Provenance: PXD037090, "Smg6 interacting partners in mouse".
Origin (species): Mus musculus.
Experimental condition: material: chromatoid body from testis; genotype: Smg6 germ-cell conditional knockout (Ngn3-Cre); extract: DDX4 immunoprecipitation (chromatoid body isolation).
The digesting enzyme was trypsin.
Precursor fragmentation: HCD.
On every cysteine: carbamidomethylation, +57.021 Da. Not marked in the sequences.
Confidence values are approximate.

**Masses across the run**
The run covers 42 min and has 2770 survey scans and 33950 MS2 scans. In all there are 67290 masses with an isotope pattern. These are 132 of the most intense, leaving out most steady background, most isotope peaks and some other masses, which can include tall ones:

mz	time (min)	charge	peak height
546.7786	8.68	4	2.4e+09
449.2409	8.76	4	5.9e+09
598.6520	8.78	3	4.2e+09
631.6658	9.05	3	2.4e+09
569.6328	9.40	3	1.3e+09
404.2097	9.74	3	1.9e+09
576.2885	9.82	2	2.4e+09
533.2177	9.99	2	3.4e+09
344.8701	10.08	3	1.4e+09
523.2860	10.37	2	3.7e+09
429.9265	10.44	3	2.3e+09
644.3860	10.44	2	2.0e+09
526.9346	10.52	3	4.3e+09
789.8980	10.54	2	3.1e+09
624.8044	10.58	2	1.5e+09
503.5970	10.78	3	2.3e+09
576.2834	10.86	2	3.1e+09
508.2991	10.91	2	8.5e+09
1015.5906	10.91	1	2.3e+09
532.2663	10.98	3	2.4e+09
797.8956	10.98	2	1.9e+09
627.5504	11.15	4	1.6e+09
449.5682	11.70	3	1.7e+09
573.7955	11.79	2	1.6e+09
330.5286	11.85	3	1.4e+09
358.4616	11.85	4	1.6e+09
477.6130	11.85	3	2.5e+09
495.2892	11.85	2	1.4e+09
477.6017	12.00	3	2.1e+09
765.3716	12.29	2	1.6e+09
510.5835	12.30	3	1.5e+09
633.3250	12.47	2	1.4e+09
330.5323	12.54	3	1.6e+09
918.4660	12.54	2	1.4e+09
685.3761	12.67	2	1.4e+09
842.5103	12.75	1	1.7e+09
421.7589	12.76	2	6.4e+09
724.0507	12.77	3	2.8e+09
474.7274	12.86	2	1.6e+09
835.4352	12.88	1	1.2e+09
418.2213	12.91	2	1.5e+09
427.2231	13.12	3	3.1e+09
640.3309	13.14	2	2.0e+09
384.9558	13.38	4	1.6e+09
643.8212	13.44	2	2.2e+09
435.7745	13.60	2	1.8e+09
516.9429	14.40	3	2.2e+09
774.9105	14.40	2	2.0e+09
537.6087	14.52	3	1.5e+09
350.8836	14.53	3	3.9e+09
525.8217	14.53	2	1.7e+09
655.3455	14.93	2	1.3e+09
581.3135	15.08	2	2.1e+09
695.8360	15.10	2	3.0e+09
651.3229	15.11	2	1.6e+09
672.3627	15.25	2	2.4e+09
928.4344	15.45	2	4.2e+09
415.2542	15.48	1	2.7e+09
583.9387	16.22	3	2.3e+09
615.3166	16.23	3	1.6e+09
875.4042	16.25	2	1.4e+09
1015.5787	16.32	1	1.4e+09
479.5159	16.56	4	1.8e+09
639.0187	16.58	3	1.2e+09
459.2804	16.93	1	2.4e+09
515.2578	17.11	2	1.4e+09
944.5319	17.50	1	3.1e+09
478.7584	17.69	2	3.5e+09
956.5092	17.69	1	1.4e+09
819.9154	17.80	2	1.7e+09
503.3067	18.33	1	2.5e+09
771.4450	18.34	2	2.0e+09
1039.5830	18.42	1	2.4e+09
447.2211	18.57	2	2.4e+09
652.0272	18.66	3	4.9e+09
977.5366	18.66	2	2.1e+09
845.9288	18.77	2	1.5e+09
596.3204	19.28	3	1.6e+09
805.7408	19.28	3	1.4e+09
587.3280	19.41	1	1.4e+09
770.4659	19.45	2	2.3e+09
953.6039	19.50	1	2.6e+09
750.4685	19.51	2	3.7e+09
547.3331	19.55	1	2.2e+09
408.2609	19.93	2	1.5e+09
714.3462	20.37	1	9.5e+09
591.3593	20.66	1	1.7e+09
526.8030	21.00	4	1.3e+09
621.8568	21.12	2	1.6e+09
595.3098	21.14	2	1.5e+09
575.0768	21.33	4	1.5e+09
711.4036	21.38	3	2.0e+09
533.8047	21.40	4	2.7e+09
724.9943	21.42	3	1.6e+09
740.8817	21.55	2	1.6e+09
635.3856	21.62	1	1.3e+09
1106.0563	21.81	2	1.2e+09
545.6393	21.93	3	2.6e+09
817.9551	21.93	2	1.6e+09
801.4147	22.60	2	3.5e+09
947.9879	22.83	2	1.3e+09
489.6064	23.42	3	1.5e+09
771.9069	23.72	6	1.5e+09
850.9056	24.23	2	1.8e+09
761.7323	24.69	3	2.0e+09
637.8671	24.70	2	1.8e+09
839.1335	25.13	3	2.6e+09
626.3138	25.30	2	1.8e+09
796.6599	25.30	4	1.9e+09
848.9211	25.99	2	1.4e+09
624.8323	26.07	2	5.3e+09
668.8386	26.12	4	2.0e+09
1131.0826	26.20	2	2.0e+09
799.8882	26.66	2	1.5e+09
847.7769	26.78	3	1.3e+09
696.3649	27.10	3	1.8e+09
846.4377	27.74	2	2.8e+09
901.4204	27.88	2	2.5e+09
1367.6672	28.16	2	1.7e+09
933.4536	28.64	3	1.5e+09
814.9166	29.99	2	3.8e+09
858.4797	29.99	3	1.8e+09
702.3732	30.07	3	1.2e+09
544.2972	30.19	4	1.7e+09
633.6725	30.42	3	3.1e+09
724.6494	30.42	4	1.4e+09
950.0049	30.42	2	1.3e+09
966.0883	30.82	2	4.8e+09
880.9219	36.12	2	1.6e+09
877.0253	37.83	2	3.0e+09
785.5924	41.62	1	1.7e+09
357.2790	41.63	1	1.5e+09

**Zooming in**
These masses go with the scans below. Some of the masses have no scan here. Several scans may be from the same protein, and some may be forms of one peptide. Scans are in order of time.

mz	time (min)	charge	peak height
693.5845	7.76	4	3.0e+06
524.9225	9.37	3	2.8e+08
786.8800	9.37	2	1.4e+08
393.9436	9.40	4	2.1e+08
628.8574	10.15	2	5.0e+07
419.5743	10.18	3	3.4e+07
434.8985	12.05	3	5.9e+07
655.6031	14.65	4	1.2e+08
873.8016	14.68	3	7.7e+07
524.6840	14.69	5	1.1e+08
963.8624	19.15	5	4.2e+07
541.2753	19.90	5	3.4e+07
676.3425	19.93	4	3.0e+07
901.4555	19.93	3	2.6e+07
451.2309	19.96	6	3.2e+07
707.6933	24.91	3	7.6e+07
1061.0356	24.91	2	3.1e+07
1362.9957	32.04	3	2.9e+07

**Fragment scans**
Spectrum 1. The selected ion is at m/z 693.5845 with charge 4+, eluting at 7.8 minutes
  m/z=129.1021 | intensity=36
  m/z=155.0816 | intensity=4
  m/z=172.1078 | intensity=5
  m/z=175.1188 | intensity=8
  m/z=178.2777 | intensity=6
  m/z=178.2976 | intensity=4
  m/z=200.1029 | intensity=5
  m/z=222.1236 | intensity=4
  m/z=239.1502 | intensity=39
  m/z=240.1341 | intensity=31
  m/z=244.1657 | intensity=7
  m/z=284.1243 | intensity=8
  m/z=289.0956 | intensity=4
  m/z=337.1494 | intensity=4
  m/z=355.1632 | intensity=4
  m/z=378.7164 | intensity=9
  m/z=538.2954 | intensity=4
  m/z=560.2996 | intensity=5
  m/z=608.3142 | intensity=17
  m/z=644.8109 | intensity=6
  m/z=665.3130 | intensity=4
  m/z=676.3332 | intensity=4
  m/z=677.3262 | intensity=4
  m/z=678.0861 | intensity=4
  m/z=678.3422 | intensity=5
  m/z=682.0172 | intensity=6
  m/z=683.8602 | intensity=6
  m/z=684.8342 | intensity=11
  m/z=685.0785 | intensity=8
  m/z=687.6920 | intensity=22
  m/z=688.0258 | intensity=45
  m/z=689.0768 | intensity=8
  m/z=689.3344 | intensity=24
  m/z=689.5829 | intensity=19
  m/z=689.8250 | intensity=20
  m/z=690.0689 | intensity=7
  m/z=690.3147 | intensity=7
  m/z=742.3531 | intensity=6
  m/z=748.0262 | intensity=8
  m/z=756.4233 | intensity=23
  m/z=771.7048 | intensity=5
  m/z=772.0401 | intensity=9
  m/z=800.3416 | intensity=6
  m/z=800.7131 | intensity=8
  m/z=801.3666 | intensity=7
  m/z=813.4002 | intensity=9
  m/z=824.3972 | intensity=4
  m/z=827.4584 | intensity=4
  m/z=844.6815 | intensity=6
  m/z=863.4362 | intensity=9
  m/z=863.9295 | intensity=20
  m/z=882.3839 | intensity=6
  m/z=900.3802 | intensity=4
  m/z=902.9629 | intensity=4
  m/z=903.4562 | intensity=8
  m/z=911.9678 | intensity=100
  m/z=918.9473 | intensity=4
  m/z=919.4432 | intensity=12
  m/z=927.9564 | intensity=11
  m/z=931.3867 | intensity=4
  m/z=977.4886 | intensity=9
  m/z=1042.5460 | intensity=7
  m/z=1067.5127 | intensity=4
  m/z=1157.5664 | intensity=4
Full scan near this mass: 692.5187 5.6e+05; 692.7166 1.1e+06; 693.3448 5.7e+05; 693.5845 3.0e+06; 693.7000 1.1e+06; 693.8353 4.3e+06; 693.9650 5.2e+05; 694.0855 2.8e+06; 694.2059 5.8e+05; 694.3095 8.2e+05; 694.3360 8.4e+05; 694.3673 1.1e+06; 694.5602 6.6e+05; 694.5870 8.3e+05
Peak annotations:
175.1188	y1 +R
683.8602	y12^2
813.4002	y15^2 +GSD
863.9295	y16^2 +T
927.9564	y17^2 +Q
977.4886	y18^2 +V
748.0262	y20^3 +CQ
771.7048	y21^3 +A
800.7131	y22^3 +S
824.3972	y23^3 +A
200.1029	b2 +QA
918.9473	y17-H2O^2
919.4432	y17-NH3^2
284.1243	b3-NH3
355.1632	b4-NH3
800.3416	b8-H2O
900.3802	b9-NH3
172.1078	a2
689.0768	precursor-H2O^4
772.0401	y21^3 iso1
First choice: QATASACQVQTGSDHKDTASHSSLKR (0.90)
Source protein: ARF GTPase-activating protein GIT2 (Git2, Q9JLQ2)
Further peaks fit a co-eluting peptide: QKPPSQKQDGGTAPVAASSPK [z=3] - y2 244.1657, b5 538.2954, y6 560.2996, y8 756.4233, y9 827.4584, y12 1042.5460

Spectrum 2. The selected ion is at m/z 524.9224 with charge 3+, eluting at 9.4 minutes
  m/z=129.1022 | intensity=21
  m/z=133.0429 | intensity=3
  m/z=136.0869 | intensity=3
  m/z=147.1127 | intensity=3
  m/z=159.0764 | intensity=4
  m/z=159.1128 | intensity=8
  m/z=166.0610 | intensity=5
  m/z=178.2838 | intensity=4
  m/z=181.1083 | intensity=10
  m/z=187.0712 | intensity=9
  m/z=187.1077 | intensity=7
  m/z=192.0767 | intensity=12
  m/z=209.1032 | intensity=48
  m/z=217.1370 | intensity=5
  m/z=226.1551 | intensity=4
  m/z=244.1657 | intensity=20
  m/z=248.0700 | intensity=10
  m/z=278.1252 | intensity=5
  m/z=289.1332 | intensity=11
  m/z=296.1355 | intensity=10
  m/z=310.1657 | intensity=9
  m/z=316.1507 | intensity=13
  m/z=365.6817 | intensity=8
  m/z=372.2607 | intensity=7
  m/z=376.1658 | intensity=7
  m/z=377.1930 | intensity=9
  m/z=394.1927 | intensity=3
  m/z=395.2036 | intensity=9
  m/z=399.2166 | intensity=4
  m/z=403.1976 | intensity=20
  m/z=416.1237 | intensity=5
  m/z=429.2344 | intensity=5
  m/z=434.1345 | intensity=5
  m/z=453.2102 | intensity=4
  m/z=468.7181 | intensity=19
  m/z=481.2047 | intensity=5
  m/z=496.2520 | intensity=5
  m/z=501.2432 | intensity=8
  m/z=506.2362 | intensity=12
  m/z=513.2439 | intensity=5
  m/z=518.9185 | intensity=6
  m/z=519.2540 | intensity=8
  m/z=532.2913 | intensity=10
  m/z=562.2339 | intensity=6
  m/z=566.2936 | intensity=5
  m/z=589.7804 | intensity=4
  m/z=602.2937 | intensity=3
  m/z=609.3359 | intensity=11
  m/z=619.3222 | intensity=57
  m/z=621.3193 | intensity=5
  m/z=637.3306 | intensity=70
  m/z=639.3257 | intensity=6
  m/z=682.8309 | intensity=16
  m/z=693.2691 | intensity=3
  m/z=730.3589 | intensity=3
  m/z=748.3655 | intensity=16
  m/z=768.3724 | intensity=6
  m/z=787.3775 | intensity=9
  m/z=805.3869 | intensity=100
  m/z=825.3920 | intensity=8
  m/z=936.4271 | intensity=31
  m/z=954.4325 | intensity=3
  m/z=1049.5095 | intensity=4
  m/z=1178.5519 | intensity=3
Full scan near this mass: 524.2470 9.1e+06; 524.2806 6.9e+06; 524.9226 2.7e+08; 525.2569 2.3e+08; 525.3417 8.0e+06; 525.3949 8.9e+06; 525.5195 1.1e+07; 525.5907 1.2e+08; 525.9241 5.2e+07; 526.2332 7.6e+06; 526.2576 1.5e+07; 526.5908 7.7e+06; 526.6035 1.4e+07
Peak annotations:
147.1127	y1 +K
244.1657	y2 +P
372.2607	y3 +K
532.2913	y4 +C
619.3222	y5 +S
310.1657	y5^2
748.3655	y6 +E
805.3869	y7 +G
403.1976	y7^2
936.4271	y8 +M
468.7181	y8^2
1049.5095	y9 +I
1178.5519	y10 +E
589.7804	y10^2
682.8309	y12^2 +SV
501.2432	y13^3 +H
209.1032	b2 +AH
296.1355	b3 +S
395.2036	b4 +V
637.3306	b6 +EI
768.3724	b7 +M
825.3920	b8 +G
954.4325	b9 +E
129.1022	y1-H2O
226.1551	y2-H2O
602.2937	y5-NH3
730.3589	y6-H2O
365.6817	y6-H2O^2
787.3775	y7-H2O
394.1927	y7-H2O^2
278.1252	b3-H2O
377.1930	b4-H2O
506.2362	b5-H2O
181.1083	a2
609.3359	a6
518.9185	precursor-H2O^3
159.0764	GE-CO internal
159.1128	SV-CO internal
187.0712	GE internal
187.1077	SV internal
248.0700	SC internal
289.1332	CK internal
316.1507	SVE internal
376.1658	SCK internal
429.2344	SVEI internal
434.1345	GESC internal
453.2102	HSVE internal
133.0429	immonium C(cam)
519.2540	precursor-H2O^3 iso1
First choice: AHSVEIMGESCKPK (0.99)
Source protein: a variant or close relative of Tudor domain-containing protein 6 (Tdrd6, P61407)

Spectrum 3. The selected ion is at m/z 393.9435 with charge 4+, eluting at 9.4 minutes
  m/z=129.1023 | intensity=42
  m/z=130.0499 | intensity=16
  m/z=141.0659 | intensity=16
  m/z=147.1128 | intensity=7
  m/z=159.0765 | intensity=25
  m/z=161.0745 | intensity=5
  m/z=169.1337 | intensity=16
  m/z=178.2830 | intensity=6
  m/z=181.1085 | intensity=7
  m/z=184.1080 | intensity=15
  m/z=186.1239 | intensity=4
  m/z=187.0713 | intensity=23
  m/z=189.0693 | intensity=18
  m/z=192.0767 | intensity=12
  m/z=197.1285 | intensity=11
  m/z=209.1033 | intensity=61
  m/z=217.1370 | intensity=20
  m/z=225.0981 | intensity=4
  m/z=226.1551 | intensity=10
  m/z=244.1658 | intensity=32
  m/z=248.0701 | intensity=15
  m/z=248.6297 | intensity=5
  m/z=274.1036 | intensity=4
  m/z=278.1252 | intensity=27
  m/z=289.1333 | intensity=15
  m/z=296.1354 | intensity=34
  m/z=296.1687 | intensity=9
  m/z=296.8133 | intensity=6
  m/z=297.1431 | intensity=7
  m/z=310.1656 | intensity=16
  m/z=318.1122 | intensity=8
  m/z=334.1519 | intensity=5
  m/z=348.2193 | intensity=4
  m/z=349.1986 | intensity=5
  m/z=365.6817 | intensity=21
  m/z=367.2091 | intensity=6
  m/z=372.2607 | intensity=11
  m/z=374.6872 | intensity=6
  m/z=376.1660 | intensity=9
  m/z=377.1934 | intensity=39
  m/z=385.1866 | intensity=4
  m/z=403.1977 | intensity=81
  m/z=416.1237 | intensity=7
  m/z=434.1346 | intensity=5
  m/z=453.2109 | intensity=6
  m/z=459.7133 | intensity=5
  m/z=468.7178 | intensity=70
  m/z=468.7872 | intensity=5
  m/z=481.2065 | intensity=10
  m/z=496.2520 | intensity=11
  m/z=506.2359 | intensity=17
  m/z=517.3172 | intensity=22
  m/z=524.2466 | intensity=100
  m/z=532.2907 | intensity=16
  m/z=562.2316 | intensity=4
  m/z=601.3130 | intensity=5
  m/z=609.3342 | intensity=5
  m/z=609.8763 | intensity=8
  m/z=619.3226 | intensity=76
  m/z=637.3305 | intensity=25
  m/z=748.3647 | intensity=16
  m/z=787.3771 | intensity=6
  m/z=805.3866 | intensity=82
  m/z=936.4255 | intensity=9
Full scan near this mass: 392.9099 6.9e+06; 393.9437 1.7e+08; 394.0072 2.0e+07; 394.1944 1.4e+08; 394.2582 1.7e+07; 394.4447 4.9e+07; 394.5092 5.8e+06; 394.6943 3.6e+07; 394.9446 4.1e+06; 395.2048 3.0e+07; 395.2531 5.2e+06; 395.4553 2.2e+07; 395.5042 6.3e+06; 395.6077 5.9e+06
The same neutral mass as scan 2, at another charge and at about the same time. The peaks in common include that scan's y4, y5, y5^2, y6, y7, y7^2, y8 and y8^2.
Peak annotations:
147.1128	y1 +K
244.1658	y2 +P
372.2607	y3 +K
532.2907	y4 +C
619.3226	y5 +S
310.1656	y5^2
748.3647	y6 +E
374.6872	y6^2
805.3866	y7 +G
403.1977	y7^2
936.4255	y8 +M
468.7178	y8^2
209.1033	b2 +AH
296.1354	b3 +S
524.2466	b5 +VE
637.3305	b6 +I
129.1023	y1-H2O
226.1551	y2-H2O
601.3130	y5-H2O
365.6817	y6-H2O^2
787.3771	y7-H2O
459.7133	y8-H2O^2
278.1252	b3-H2O
377.1934	b4-H2O
506.2359	b5-H2O
181.1085	a2
496.2520	a5
609.3342	a6
159.0765	GE-CO internal
161.0745	MG-CO internal
187.0713	GE internal
189.0693	MG internal
225.0981	HS internal
248.0701	SC internal
274.1036	GES internal
289.1333	CK internal
318.1122	MGE internal
376.1660	SCK internal
434.1346	GESC internal
453.2109	HSVE internal
First choice: AHSVEIMGESCKPK (0.99)
Source protein: a variant or close relative of Tudor domain-containing protein 6 (Tdrd6, P61407)

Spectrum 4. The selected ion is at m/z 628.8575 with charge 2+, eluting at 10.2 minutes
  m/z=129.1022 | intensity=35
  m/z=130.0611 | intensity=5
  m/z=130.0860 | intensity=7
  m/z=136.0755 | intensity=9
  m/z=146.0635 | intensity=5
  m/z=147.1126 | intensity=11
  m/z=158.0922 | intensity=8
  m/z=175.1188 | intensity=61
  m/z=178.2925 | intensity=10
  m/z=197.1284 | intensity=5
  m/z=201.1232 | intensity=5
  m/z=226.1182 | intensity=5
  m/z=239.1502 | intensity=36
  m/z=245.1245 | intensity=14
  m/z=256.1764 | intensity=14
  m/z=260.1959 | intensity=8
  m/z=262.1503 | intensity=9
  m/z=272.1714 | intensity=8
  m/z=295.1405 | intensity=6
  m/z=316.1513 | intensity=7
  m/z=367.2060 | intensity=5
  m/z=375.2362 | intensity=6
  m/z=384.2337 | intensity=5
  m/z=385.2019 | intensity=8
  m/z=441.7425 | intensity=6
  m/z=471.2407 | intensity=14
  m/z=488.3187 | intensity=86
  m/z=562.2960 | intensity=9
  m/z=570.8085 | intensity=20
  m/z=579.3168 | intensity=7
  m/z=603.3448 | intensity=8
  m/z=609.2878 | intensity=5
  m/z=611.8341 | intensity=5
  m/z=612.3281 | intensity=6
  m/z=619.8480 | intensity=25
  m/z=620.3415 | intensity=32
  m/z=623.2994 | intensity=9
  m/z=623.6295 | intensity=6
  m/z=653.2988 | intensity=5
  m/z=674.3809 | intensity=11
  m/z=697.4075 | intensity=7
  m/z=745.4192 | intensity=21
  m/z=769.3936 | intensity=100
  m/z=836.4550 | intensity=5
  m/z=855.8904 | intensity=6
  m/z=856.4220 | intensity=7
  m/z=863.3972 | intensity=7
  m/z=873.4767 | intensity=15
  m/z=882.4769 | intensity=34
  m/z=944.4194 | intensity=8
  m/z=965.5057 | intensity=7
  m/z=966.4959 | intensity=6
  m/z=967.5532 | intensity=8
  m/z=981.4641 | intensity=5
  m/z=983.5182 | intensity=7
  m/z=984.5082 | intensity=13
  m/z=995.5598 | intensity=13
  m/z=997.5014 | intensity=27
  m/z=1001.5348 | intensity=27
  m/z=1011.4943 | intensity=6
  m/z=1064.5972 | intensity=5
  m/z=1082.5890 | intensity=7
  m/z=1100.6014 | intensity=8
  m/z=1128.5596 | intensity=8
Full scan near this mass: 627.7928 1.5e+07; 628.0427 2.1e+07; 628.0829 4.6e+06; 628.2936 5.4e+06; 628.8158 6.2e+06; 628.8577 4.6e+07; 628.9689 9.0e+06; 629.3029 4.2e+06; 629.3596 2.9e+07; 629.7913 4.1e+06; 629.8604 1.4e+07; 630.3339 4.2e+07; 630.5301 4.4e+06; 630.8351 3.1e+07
Peak annotations:
175.1188	y1 +R
262.1503	y2 +S
375.2362	y3 +I
488.3187	y4 +L
603.3448	y5 +D
674.3809	y6 +A
745.4192	y7 +A
873.4767	y8 +Q
1001.5348	y9 +Q
579.3168	y10^2 +R
256.1764	b2 +VR
384.2337	b3 +Q
769.3936	b7
385.2019	b7^2
882.4769	b8 +L
441.7425	b8^2
995.5598	b9 +I
1082.5890	b10 +S
158.0922	y1-NH3
245.1245	y2-NH3
983.5182	y9-H2O
984.5082	y9-NH3
570.8085	y10-NH3^2
239.1502	b2-NH3
367.2060	b3-NH3
619.8480	precursor-H2O^2
620.3415	precursor-NH3^2
201.1232	IS internal
First choice: VRQQAADLISR (0.99)
Source protein: Splicing factor 3B subunit 1 (Sf3b1, Q99NB9)

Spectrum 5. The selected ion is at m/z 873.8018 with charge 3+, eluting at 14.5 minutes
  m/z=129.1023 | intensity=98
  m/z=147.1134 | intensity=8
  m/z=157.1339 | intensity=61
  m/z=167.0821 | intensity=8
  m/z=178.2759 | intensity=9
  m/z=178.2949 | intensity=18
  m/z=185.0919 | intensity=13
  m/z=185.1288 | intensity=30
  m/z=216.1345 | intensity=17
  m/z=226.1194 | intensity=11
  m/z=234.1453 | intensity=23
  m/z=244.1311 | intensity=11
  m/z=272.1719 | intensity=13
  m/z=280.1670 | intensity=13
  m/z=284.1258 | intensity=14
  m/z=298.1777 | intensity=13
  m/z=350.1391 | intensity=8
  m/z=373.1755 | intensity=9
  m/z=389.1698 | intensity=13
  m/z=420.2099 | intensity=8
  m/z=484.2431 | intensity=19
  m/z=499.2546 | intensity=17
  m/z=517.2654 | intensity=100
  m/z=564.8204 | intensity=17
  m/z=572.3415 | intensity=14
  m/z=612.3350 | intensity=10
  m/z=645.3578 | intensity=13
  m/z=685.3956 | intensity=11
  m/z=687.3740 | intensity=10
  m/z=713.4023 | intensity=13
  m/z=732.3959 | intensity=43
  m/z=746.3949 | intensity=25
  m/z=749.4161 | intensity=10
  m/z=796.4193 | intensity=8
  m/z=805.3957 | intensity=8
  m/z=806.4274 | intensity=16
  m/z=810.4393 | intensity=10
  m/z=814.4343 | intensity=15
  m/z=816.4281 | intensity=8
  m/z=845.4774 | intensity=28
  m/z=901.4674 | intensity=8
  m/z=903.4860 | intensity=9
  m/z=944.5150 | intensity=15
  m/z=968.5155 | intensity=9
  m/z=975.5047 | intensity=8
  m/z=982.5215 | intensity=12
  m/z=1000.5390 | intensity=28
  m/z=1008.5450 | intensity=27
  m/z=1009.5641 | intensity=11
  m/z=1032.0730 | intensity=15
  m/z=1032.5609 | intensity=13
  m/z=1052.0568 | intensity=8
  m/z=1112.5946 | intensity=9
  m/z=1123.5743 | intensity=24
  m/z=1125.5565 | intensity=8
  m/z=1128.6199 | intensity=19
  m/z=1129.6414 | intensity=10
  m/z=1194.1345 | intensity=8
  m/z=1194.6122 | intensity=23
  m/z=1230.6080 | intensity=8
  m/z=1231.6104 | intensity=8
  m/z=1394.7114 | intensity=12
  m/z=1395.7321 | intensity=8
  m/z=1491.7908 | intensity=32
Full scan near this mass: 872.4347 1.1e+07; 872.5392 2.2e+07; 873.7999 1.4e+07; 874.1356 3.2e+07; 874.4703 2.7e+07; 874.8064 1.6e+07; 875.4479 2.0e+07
Peak annotations:
147.1134	y1 +K
234.1453	y2 +S
420.2099	y4 +GE
517.2654	y5 +P
645.3578	y6 +K
732.3959	y7 +S
845.4774	y8 +L
1008.5450	y9 +Y
1123.5743	y10 +D
1194.6122	y11 +A
1394.7114	y13 +SL
1491.7908	y14 +P
746.3949	y14^2
810.4393	y15^2 +K
903.4860	y17^2 +SV
1032.0730	y19^2 +KE
185.1288	b2 +AL
685.3956	b6
814.4343	b7 +E
901.4674	b8 +S
1000.5390	b9 +V
1128.6199	b10 +K
564.8204	b10^2
713.4023	b13^2 +PSL
806.4274	b15^2 +AD
944.5150	b17^2 +YL
1052.0568	b19^2 +SK
129.1023	y1-H2O
216.1345	y2-H2O
499.2546	y5-H2O
796.4193	b7-H2O
982.5215	b9-H2O
157.1339	a2
167.0821	PS-H2O internal
185.0919	PS internal
244.1311	DK internal
280.1670	PSL-H2O internal
284.1258	PGE internal
298.1777	PSL internal
350.1391	ADY internal
373.1755	EDK internal
484.2431	PSLAD internal
First choice: ALEDKKESVKPSLADYLSKPGESK (0.99)
Source protein: a variant or close relative of Tudor domain-containing protein 6 (Tdrd6, P61407)

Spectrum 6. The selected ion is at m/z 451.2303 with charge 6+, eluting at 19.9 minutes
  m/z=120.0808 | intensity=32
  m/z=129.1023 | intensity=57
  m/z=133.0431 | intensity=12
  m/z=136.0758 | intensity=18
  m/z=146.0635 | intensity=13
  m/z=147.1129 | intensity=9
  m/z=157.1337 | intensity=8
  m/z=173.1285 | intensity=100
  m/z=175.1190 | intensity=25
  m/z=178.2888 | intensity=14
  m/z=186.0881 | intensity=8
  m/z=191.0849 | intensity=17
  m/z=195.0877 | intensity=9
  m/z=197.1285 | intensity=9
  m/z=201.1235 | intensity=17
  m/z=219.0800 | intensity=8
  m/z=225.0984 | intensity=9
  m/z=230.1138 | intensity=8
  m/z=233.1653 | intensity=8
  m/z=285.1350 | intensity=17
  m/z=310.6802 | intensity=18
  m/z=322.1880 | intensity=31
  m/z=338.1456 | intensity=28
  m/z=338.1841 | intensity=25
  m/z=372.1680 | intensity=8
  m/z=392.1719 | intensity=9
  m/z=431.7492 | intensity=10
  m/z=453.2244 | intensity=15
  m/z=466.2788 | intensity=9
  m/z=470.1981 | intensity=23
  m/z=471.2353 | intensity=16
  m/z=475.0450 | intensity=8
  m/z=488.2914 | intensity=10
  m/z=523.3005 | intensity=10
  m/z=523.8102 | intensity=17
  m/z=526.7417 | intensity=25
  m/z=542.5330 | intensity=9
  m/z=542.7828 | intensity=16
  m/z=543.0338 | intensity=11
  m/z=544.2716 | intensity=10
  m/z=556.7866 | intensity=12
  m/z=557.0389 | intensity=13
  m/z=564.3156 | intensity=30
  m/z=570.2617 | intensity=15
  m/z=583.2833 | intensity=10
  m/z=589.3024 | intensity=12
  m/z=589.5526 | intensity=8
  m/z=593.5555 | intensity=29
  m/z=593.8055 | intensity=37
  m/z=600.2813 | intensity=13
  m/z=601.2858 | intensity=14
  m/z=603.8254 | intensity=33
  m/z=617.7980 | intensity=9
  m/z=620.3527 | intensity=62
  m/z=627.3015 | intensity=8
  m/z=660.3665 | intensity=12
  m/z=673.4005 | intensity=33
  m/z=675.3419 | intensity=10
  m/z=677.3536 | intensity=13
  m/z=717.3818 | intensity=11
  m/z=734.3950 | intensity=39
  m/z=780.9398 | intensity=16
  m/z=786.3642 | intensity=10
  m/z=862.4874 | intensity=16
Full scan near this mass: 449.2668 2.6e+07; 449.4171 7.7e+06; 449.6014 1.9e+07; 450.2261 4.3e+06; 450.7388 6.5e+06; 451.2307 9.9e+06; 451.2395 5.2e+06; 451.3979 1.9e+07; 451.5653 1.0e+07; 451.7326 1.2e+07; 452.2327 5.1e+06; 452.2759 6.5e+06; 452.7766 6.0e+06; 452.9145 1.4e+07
Peak annotations:
175.1190	y1 +R
338.1841	y2 +Y
466.2788	y3 +K
523.3005	y4 +G
620.3527	y5 +P
310.6802	y5^2
734.3950	y6 +N
862.4874	y7 +K
431.7492	y7^2
488.2914	y8^2 +L
523.8102	y9^2 +A
603.8254	y10^2 +C
660.3665	y11^2 +I
780.9398	y14^2 +GAL
677.3536	y19^3
219.0800	b2 +MS
191.0849	a2
120.0808	immonium F
133.0431	immonium C(cam)
136.0758	immonium Y
First choice: MSIFGHSMGGHGALICALKNPGKYR (0.99)
Source protein: S-formylglutathione hydrolase (Esd, Q9R0P3)
Further peaks fit a co-eluting peptide: HFSVEGQLEFR [z=3] - b2 285.1350, y2 322.1880, b3 372.1680, b4 471.2353, y4 564.3156, b5 600.2813

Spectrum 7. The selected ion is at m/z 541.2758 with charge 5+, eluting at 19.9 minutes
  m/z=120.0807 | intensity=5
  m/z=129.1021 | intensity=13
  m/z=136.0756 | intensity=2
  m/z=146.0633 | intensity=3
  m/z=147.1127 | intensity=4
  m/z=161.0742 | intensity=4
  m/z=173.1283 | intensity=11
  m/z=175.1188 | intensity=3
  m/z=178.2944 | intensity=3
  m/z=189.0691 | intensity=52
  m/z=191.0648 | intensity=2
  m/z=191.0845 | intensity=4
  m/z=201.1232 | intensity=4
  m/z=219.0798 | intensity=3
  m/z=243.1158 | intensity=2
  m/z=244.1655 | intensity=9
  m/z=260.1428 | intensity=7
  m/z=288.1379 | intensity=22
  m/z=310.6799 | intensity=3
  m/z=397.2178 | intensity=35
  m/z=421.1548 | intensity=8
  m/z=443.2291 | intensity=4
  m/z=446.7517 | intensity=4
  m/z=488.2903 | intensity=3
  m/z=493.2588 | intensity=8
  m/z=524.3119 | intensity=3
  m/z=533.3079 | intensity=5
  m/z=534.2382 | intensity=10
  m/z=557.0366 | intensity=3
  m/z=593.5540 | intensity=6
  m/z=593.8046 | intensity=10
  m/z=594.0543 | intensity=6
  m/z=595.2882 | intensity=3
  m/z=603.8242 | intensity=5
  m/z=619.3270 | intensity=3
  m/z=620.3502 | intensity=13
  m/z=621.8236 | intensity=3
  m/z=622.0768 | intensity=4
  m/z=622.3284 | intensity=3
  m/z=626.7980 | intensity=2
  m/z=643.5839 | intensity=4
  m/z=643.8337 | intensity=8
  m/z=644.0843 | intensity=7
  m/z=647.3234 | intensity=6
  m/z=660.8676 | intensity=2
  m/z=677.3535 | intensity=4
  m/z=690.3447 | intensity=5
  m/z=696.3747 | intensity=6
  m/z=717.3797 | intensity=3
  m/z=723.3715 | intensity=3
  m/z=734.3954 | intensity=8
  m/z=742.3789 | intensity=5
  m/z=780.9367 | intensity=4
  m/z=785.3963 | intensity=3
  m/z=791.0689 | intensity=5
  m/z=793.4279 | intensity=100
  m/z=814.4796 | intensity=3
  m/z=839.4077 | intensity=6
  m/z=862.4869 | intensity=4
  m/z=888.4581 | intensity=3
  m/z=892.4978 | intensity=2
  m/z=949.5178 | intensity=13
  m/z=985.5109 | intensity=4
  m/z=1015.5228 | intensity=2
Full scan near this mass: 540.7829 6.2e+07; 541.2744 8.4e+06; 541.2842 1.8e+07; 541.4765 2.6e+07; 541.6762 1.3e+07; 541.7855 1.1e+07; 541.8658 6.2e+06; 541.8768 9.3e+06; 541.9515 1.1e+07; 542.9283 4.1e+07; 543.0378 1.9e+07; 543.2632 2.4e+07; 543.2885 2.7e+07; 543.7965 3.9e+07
Same neutral mass as scan 6, in a different charge state and at about the same time. Recurring here: scan 6's y5, y5^2, y6, y7, y8^2, y10^2, y14^2 and y19^3.
Peak annotations:
175.1188	y1 +R
620.3502	y5
310.6799	y5^2
734.3954	y6 +N
862.4869	y7 +K
488.2903	y8^2 +L
603.8242	y10^2 +CA
780.9367	y14^2
1015.5228	y19^2
677.3535	y19^3
791.0689	y22^3 +FGH
219.0798	b2 +MS
191.0845	a2
120.0807	immonium F
136.0756	immonium Y
First choice: MSIFGHSMGGHGALICALKNPGKYR (0.90)
Source protein: S-formylglutathione hydrolase (Esd, Q9R0P3)

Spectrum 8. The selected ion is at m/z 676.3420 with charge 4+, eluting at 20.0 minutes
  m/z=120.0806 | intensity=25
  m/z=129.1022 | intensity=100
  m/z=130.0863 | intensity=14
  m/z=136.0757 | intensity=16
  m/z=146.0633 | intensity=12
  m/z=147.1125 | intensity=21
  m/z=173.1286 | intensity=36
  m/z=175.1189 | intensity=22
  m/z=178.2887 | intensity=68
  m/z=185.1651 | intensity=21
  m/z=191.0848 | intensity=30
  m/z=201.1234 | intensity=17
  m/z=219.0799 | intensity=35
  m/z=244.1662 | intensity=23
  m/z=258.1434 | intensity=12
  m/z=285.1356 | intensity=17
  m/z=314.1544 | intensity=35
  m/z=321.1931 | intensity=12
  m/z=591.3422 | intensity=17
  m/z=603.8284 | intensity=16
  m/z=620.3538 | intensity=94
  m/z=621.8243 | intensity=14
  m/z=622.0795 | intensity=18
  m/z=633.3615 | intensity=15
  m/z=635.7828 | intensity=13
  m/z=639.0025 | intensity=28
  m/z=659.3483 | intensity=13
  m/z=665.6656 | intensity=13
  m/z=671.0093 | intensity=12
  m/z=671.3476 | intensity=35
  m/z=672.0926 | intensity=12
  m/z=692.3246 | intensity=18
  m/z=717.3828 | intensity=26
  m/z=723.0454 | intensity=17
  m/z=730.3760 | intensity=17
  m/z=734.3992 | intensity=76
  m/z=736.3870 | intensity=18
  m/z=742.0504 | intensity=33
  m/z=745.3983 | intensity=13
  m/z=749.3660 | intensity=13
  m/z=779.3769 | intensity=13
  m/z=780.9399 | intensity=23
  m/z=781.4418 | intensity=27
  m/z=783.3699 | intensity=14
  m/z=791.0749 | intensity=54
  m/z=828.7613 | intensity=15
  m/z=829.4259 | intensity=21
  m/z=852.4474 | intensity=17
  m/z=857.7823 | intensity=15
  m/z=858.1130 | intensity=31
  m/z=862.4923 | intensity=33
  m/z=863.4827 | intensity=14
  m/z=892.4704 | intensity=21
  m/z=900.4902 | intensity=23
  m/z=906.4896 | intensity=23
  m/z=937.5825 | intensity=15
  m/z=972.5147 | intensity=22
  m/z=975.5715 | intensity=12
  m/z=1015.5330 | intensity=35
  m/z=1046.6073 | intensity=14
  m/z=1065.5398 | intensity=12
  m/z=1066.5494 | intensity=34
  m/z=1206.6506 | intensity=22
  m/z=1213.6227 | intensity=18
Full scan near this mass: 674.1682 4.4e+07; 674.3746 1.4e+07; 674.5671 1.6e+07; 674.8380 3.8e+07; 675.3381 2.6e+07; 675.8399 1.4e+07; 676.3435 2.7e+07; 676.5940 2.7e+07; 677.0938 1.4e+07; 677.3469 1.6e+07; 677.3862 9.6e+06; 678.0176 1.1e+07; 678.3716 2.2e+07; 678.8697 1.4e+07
The same neutral mass as scan 6, in a different charge state and at about the same time. The peaks in common include that scan's b2, y1, y5, y6, y7, y10^2 and y14^2.
Peak annotations:
175.1189	y1 +R
620.3538	y5
734.3992	y6 +N
862.4923	y7 +K
975.5715	y8 +L
1046.6073	y9 +A
1206.6506	y10 +C
603.8284	y10^2
780.9399	y14^2
906.4896	y17^2 +GGH
1015.5330	y19^2 +SM
723.0454	y20^3 +H
742.0504	y21^3 +G
791.0749	y22^3 +F
828.7613	y23^3 +I
621.8243	y23^4
857.7823	y24^3 +S
219.0799	b2 +MS
635.7828	b13^2
692.3246	b14^2 +L
717.3828	y6-NH3
314.1544	b3-H2O
191.0848	a2
672.0926	precursor-NH3^4
173.1286	SI-CO internal
201.1234	SI internal
120.0806	immonium F
136.0757	immonium Y
622.0795	y23^4 iso1
781.4418	y14^2 iso1
858.1130	y24^3 iso1
First choice: MSIFGHSMGGHGALICALKNPGKYR (0.99)
Source protein: S-formylglutathione hydrolase (Esd, Q9R0P3)

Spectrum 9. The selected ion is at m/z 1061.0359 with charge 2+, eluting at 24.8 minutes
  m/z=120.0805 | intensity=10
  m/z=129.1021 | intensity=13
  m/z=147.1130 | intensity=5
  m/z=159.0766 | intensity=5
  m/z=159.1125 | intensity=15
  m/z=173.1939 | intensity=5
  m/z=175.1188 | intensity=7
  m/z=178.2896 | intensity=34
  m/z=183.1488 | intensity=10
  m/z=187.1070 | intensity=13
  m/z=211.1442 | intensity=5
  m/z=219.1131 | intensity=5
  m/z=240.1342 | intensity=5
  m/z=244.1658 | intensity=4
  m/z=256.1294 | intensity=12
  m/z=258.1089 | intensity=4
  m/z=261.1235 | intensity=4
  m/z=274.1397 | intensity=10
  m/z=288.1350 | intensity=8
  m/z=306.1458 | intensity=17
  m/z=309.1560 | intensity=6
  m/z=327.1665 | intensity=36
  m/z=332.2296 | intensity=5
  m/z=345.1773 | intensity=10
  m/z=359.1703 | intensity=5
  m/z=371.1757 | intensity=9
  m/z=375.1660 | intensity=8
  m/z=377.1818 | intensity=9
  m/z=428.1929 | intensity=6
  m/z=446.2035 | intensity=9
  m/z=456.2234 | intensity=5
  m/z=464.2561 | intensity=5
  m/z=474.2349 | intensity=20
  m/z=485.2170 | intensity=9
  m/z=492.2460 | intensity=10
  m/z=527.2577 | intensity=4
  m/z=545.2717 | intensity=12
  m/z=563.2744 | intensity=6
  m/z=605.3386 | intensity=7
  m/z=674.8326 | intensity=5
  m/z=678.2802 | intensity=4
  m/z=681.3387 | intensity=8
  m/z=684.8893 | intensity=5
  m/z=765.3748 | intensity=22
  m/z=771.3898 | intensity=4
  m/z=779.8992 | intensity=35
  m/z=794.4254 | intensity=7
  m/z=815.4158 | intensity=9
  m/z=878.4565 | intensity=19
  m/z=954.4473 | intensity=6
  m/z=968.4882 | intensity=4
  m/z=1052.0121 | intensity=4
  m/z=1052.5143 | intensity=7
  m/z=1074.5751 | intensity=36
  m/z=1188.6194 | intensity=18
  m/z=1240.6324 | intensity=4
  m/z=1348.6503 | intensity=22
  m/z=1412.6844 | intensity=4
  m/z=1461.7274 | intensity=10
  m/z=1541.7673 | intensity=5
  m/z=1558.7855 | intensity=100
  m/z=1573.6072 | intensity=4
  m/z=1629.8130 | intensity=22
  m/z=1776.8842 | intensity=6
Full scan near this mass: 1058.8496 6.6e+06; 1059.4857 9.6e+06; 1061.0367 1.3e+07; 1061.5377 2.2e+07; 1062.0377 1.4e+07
Peak annotations:
147.1130	y1 +K
332.2296	y3 +GK
605.3386	y5 +SW
765.3748	y6 +C
878.4565	y7 +L
1074.5751	y9 +PV
1188.6194	y10 +N
1348.6503	y11 +C
674.8326	y11^2
1461.7274	y12 +I
1558.7855	y13 +P
779.8992	y13^2
1629.8130	y14 +A
815.4158	y14^2
1776.8842	y15 +F
187.1070	b2 +SV
274.1397	b3 +S
345.1773	b4 +A
492.2460	b5 +F
129.1021	y1-H2O
1541.7673	y13-NH3
771.3898	y13-NH3^2
256.1294	b3-H2O
327.1665	b4-H2O
474.2349	b5-H2O
545.2717	b6-H2O
159.1125	a2
1052.5143	precursor-NH3^2
159.0766	SA internal
183.1488	PI-CO internal
211.1442	PI internal
219.1131	AF internal
288.1350	SAF-H2O internal
306.1458	SAF internal
371.1757	PIC internal
377.1818	SAFA internal
485.2170	PICN internal
681.3387	PICNPV internal
120.0805	immonium F
First choice: SVSAFAPICNPVLCSWGKK (0.99)
Source protein: S-formylglutathione hydrolase (Esd, Q9R0P3)

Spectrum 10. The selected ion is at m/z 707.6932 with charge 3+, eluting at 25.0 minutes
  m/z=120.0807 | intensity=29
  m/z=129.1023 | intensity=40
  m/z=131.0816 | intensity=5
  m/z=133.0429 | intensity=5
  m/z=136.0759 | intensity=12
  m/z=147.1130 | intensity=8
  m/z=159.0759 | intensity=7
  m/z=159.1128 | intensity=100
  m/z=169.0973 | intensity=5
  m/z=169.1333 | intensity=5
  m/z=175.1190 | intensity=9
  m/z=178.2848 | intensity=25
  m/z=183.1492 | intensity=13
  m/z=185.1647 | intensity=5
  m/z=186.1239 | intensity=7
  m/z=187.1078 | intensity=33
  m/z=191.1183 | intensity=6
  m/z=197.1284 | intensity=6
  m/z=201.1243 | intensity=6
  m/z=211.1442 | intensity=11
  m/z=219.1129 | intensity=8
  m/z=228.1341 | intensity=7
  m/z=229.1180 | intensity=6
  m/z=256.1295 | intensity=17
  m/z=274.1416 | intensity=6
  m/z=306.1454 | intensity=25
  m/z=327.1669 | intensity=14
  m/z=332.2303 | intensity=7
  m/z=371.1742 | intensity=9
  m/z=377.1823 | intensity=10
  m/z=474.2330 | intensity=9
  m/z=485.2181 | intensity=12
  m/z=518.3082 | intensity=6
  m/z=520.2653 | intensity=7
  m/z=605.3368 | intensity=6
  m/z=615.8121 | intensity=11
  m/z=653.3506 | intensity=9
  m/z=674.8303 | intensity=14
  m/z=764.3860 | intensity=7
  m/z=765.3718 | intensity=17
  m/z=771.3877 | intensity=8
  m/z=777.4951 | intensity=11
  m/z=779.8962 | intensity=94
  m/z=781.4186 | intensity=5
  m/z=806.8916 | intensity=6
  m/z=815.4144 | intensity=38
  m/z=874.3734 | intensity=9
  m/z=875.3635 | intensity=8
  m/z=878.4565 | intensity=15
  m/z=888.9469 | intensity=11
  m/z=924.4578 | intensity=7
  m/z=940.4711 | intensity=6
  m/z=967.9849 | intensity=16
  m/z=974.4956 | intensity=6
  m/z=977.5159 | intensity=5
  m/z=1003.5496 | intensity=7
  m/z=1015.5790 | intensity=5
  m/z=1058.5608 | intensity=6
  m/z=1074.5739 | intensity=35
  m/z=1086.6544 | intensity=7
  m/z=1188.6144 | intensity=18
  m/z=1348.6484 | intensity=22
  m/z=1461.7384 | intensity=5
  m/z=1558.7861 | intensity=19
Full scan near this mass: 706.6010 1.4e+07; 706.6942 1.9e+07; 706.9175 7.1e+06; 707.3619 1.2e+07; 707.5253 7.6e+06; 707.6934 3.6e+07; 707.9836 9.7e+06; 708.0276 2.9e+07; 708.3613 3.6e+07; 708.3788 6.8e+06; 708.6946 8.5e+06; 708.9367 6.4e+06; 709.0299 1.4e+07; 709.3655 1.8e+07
The same neutral mass as scan 9, in a different charge state and at about the same time. Recurring here: scan 9's y9, y10, y11, y11^2, y12, y13, y13^2 and y14^2.
Peak annotations:
147.1130	y1 +K
332.2303	y3 +GK
518.3082	y4 +W
605.3368	y5 +S
765.3718	y6 +C
878.4565	y7 +L
977.5159	y8 +V
1074.5739	y9 +P
1188.6144	y10 +N
1348.6484	y11 +C
674.8303	y11^2
1461.7384	y12 +I
1558.7861	y13 +P
779.8962	y13^2
815.4144	y14^2 +A
888.9469	y15^2 +F
924.4578	y16^2 +A
967.9849	y17^2 +S
187.1078	b2 +SV
274.1416	b3 +S
129.1023	y1-H2O
771.3877	y13-NH3^2
806.8916	y14-NH3^2
169.0973	b2-H2O
256.1295	b3-H2O
327.1669	b4-H2O
474.2330	b5-H2O
159.1128	a2
131.0816	SA-CO internal
159.0759	SA internal
169.1333	PV-CO internal
183.1492	PI-CO internal
186.1239	GK internal
191.1183	AF-CO internal
197.1284	PV internal
211.1442	PI internal
219.1129	AF internal
306.1454	SAF internal
371.1742	PIC internal
377.1823	SAFA internal
485.2181	PICN internal
120.0807	immonium F
133.0429	immonium C(cam)
First choice: SVSAFAPICNPVLCSWGKK (0.99)
Source protein: S-formylglutathione hydrolase (Esd, Q9R0P3)

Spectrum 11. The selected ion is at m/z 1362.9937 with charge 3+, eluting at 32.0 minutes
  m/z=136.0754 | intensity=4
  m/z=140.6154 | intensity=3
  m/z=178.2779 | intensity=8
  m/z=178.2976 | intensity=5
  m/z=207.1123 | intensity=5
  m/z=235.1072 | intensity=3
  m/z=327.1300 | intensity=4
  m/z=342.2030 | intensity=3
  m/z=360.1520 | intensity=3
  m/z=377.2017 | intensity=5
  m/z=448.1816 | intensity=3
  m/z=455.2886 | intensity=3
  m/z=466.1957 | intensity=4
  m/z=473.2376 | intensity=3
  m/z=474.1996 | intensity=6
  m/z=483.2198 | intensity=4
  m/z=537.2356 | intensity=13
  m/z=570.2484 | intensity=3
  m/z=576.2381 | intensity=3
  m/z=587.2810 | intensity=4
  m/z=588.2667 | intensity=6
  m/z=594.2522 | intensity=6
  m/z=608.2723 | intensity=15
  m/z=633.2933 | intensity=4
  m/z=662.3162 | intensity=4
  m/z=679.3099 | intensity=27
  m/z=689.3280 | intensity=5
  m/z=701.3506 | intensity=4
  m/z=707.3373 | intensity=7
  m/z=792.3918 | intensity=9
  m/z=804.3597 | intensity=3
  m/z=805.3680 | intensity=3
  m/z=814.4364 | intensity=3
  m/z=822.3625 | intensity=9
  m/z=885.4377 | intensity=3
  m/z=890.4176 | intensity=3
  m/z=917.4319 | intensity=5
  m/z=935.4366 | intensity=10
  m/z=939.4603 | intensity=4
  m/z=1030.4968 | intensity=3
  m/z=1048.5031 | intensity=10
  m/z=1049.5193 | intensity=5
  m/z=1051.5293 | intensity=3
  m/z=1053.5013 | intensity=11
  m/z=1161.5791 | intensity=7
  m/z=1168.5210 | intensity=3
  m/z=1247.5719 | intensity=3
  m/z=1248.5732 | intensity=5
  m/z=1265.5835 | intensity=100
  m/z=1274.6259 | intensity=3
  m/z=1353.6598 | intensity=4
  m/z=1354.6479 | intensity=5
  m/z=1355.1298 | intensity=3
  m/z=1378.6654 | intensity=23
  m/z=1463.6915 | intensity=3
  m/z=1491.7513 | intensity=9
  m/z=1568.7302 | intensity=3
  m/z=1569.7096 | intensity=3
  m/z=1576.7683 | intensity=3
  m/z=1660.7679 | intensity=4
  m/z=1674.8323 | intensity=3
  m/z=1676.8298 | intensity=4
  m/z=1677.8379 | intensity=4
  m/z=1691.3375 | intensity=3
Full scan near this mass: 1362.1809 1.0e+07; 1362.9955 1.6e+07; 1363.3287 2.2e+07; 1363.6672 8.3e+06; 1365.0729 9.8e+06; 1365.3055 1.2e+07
Peak annotations:
377.2017	y3 +TEK
537.2356	y4 +C
608.2723	y5 +A
679.3099	y6 +A
792.3918	y7 +I
939.4603	y8 +F
1053.5013	y9 +N
1168.5210	y10 +D
1265.5835	y11 +P
633.2933	y11^2
1378.6654	y12 +L
1491.7513	y13 +L
1676.8298	y15 +GQ
1463.6915	y26^2
1576.7683	y28^2 +LI
235.1072	b2 +AY
466.1957	b5 +SGS
594.2522	b6 +Q
707.3373	b7 +I
822.3625	b8 +D
935.4366	b9 +I
1048.5031	b19^2
1355.1298	b25^2
1247.5719	y11-H2O
1248.5732	y11-NH3
448.1816	b5-H2O
576.2381	b6-H2O
689.3280	b7-H2O
804.3597	b8-H2O
917.4319	b9-H2O
207.1123	a2
327.1300	PDN internal
342.2030	IDI internal
360.1520	SGSQ internal
455.2886	IDIL internal
474.1996	PDNF internal
587.2810	PDNFI internal
136.0754	immonium Y
1677.8379	y15 iso1
First choice: AYSGSQIDILIDQGKDDEFLSN[+0.9840]GQLLPDNFIAACTEK (0.45) / AYSGSQIDILIDQGKDDEFLSNGQLLPDNFIAACTEK via the M+1 peak (0.35) / anything else (0.20)
Deamidation and a 13C precursor both add about 1 Da.
Source protein: S-formylglutathione hydrolase (Esd, Q9R0P3), if the peptide is right

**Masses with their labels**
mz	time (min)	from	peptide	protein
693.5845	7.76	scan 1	QATASACQVQTGSDHKDTASHSSLKR	Git2
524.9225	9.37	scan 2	AHSVEIMGESCKPK	a variant or close relative of Tdrd6
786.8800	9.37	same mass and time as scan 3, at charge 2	AHSVEIMGESCKPK	a variant or close relative of Tdrd6
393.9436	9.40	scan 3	AHSVEIMGESCKPK	a variant or close relative of Tdrd6
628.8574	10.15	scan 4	VRQQAADLISR	Sf3b1
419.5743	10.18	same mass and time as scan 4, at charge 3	VRQQAADLISR	Sf3b1
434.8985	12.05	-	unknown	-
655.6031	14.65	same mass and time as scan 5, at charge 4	ALEDKKESVKPSLADYLSKPGESK	a variant or close relative of Tdrd6
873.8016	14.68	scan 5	ALEDKKESVKPSLADYLSKPGESK	a variant or close relative of Tdrd6
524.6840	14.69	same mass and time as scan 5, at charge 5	ALEDKKESVKPSLADYLSKPGESK	a variant or close relative of Tdrd6
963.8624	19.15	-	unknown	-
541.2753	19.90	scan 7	MSIFGHSMGGHGALICALKNPGKYR	Esd
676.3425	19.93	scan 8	MSIFGHSMGGHGALICALKNPGKYR	Esd
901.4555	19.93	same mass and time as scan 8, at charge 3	MSIFGHSMGGHGALICALKNPGKYR	Esd
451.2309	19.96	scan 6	MSIFGHSMGGHGALICALKNPGKYR	Esd
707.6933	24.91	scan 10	SVSAFAPICNPVLCSWGKK	Esd
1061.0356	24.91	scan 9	SVSAFAPICNPVLCSWGKK	Esd
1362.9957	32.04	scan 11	AYSGSQIDILIDQGKDDEFLSN[+0.9840]GQLLPDNFIAACTEK (only a guess)	Esd, if the peptide is right

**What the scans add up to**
- Scans 2, 3 and 5: 2 peptides of Tudor domain-containing protein 6 (Tdrd6, P61407) or of its close relatives.
- Scans 6, 7, 8, 9 and 10: 2 peptides of S-formylglutathione hydrolase (Esd, Q9R0P3). These scans cover residues 143-186 of its 282 residues. Scan 11 may belong here too.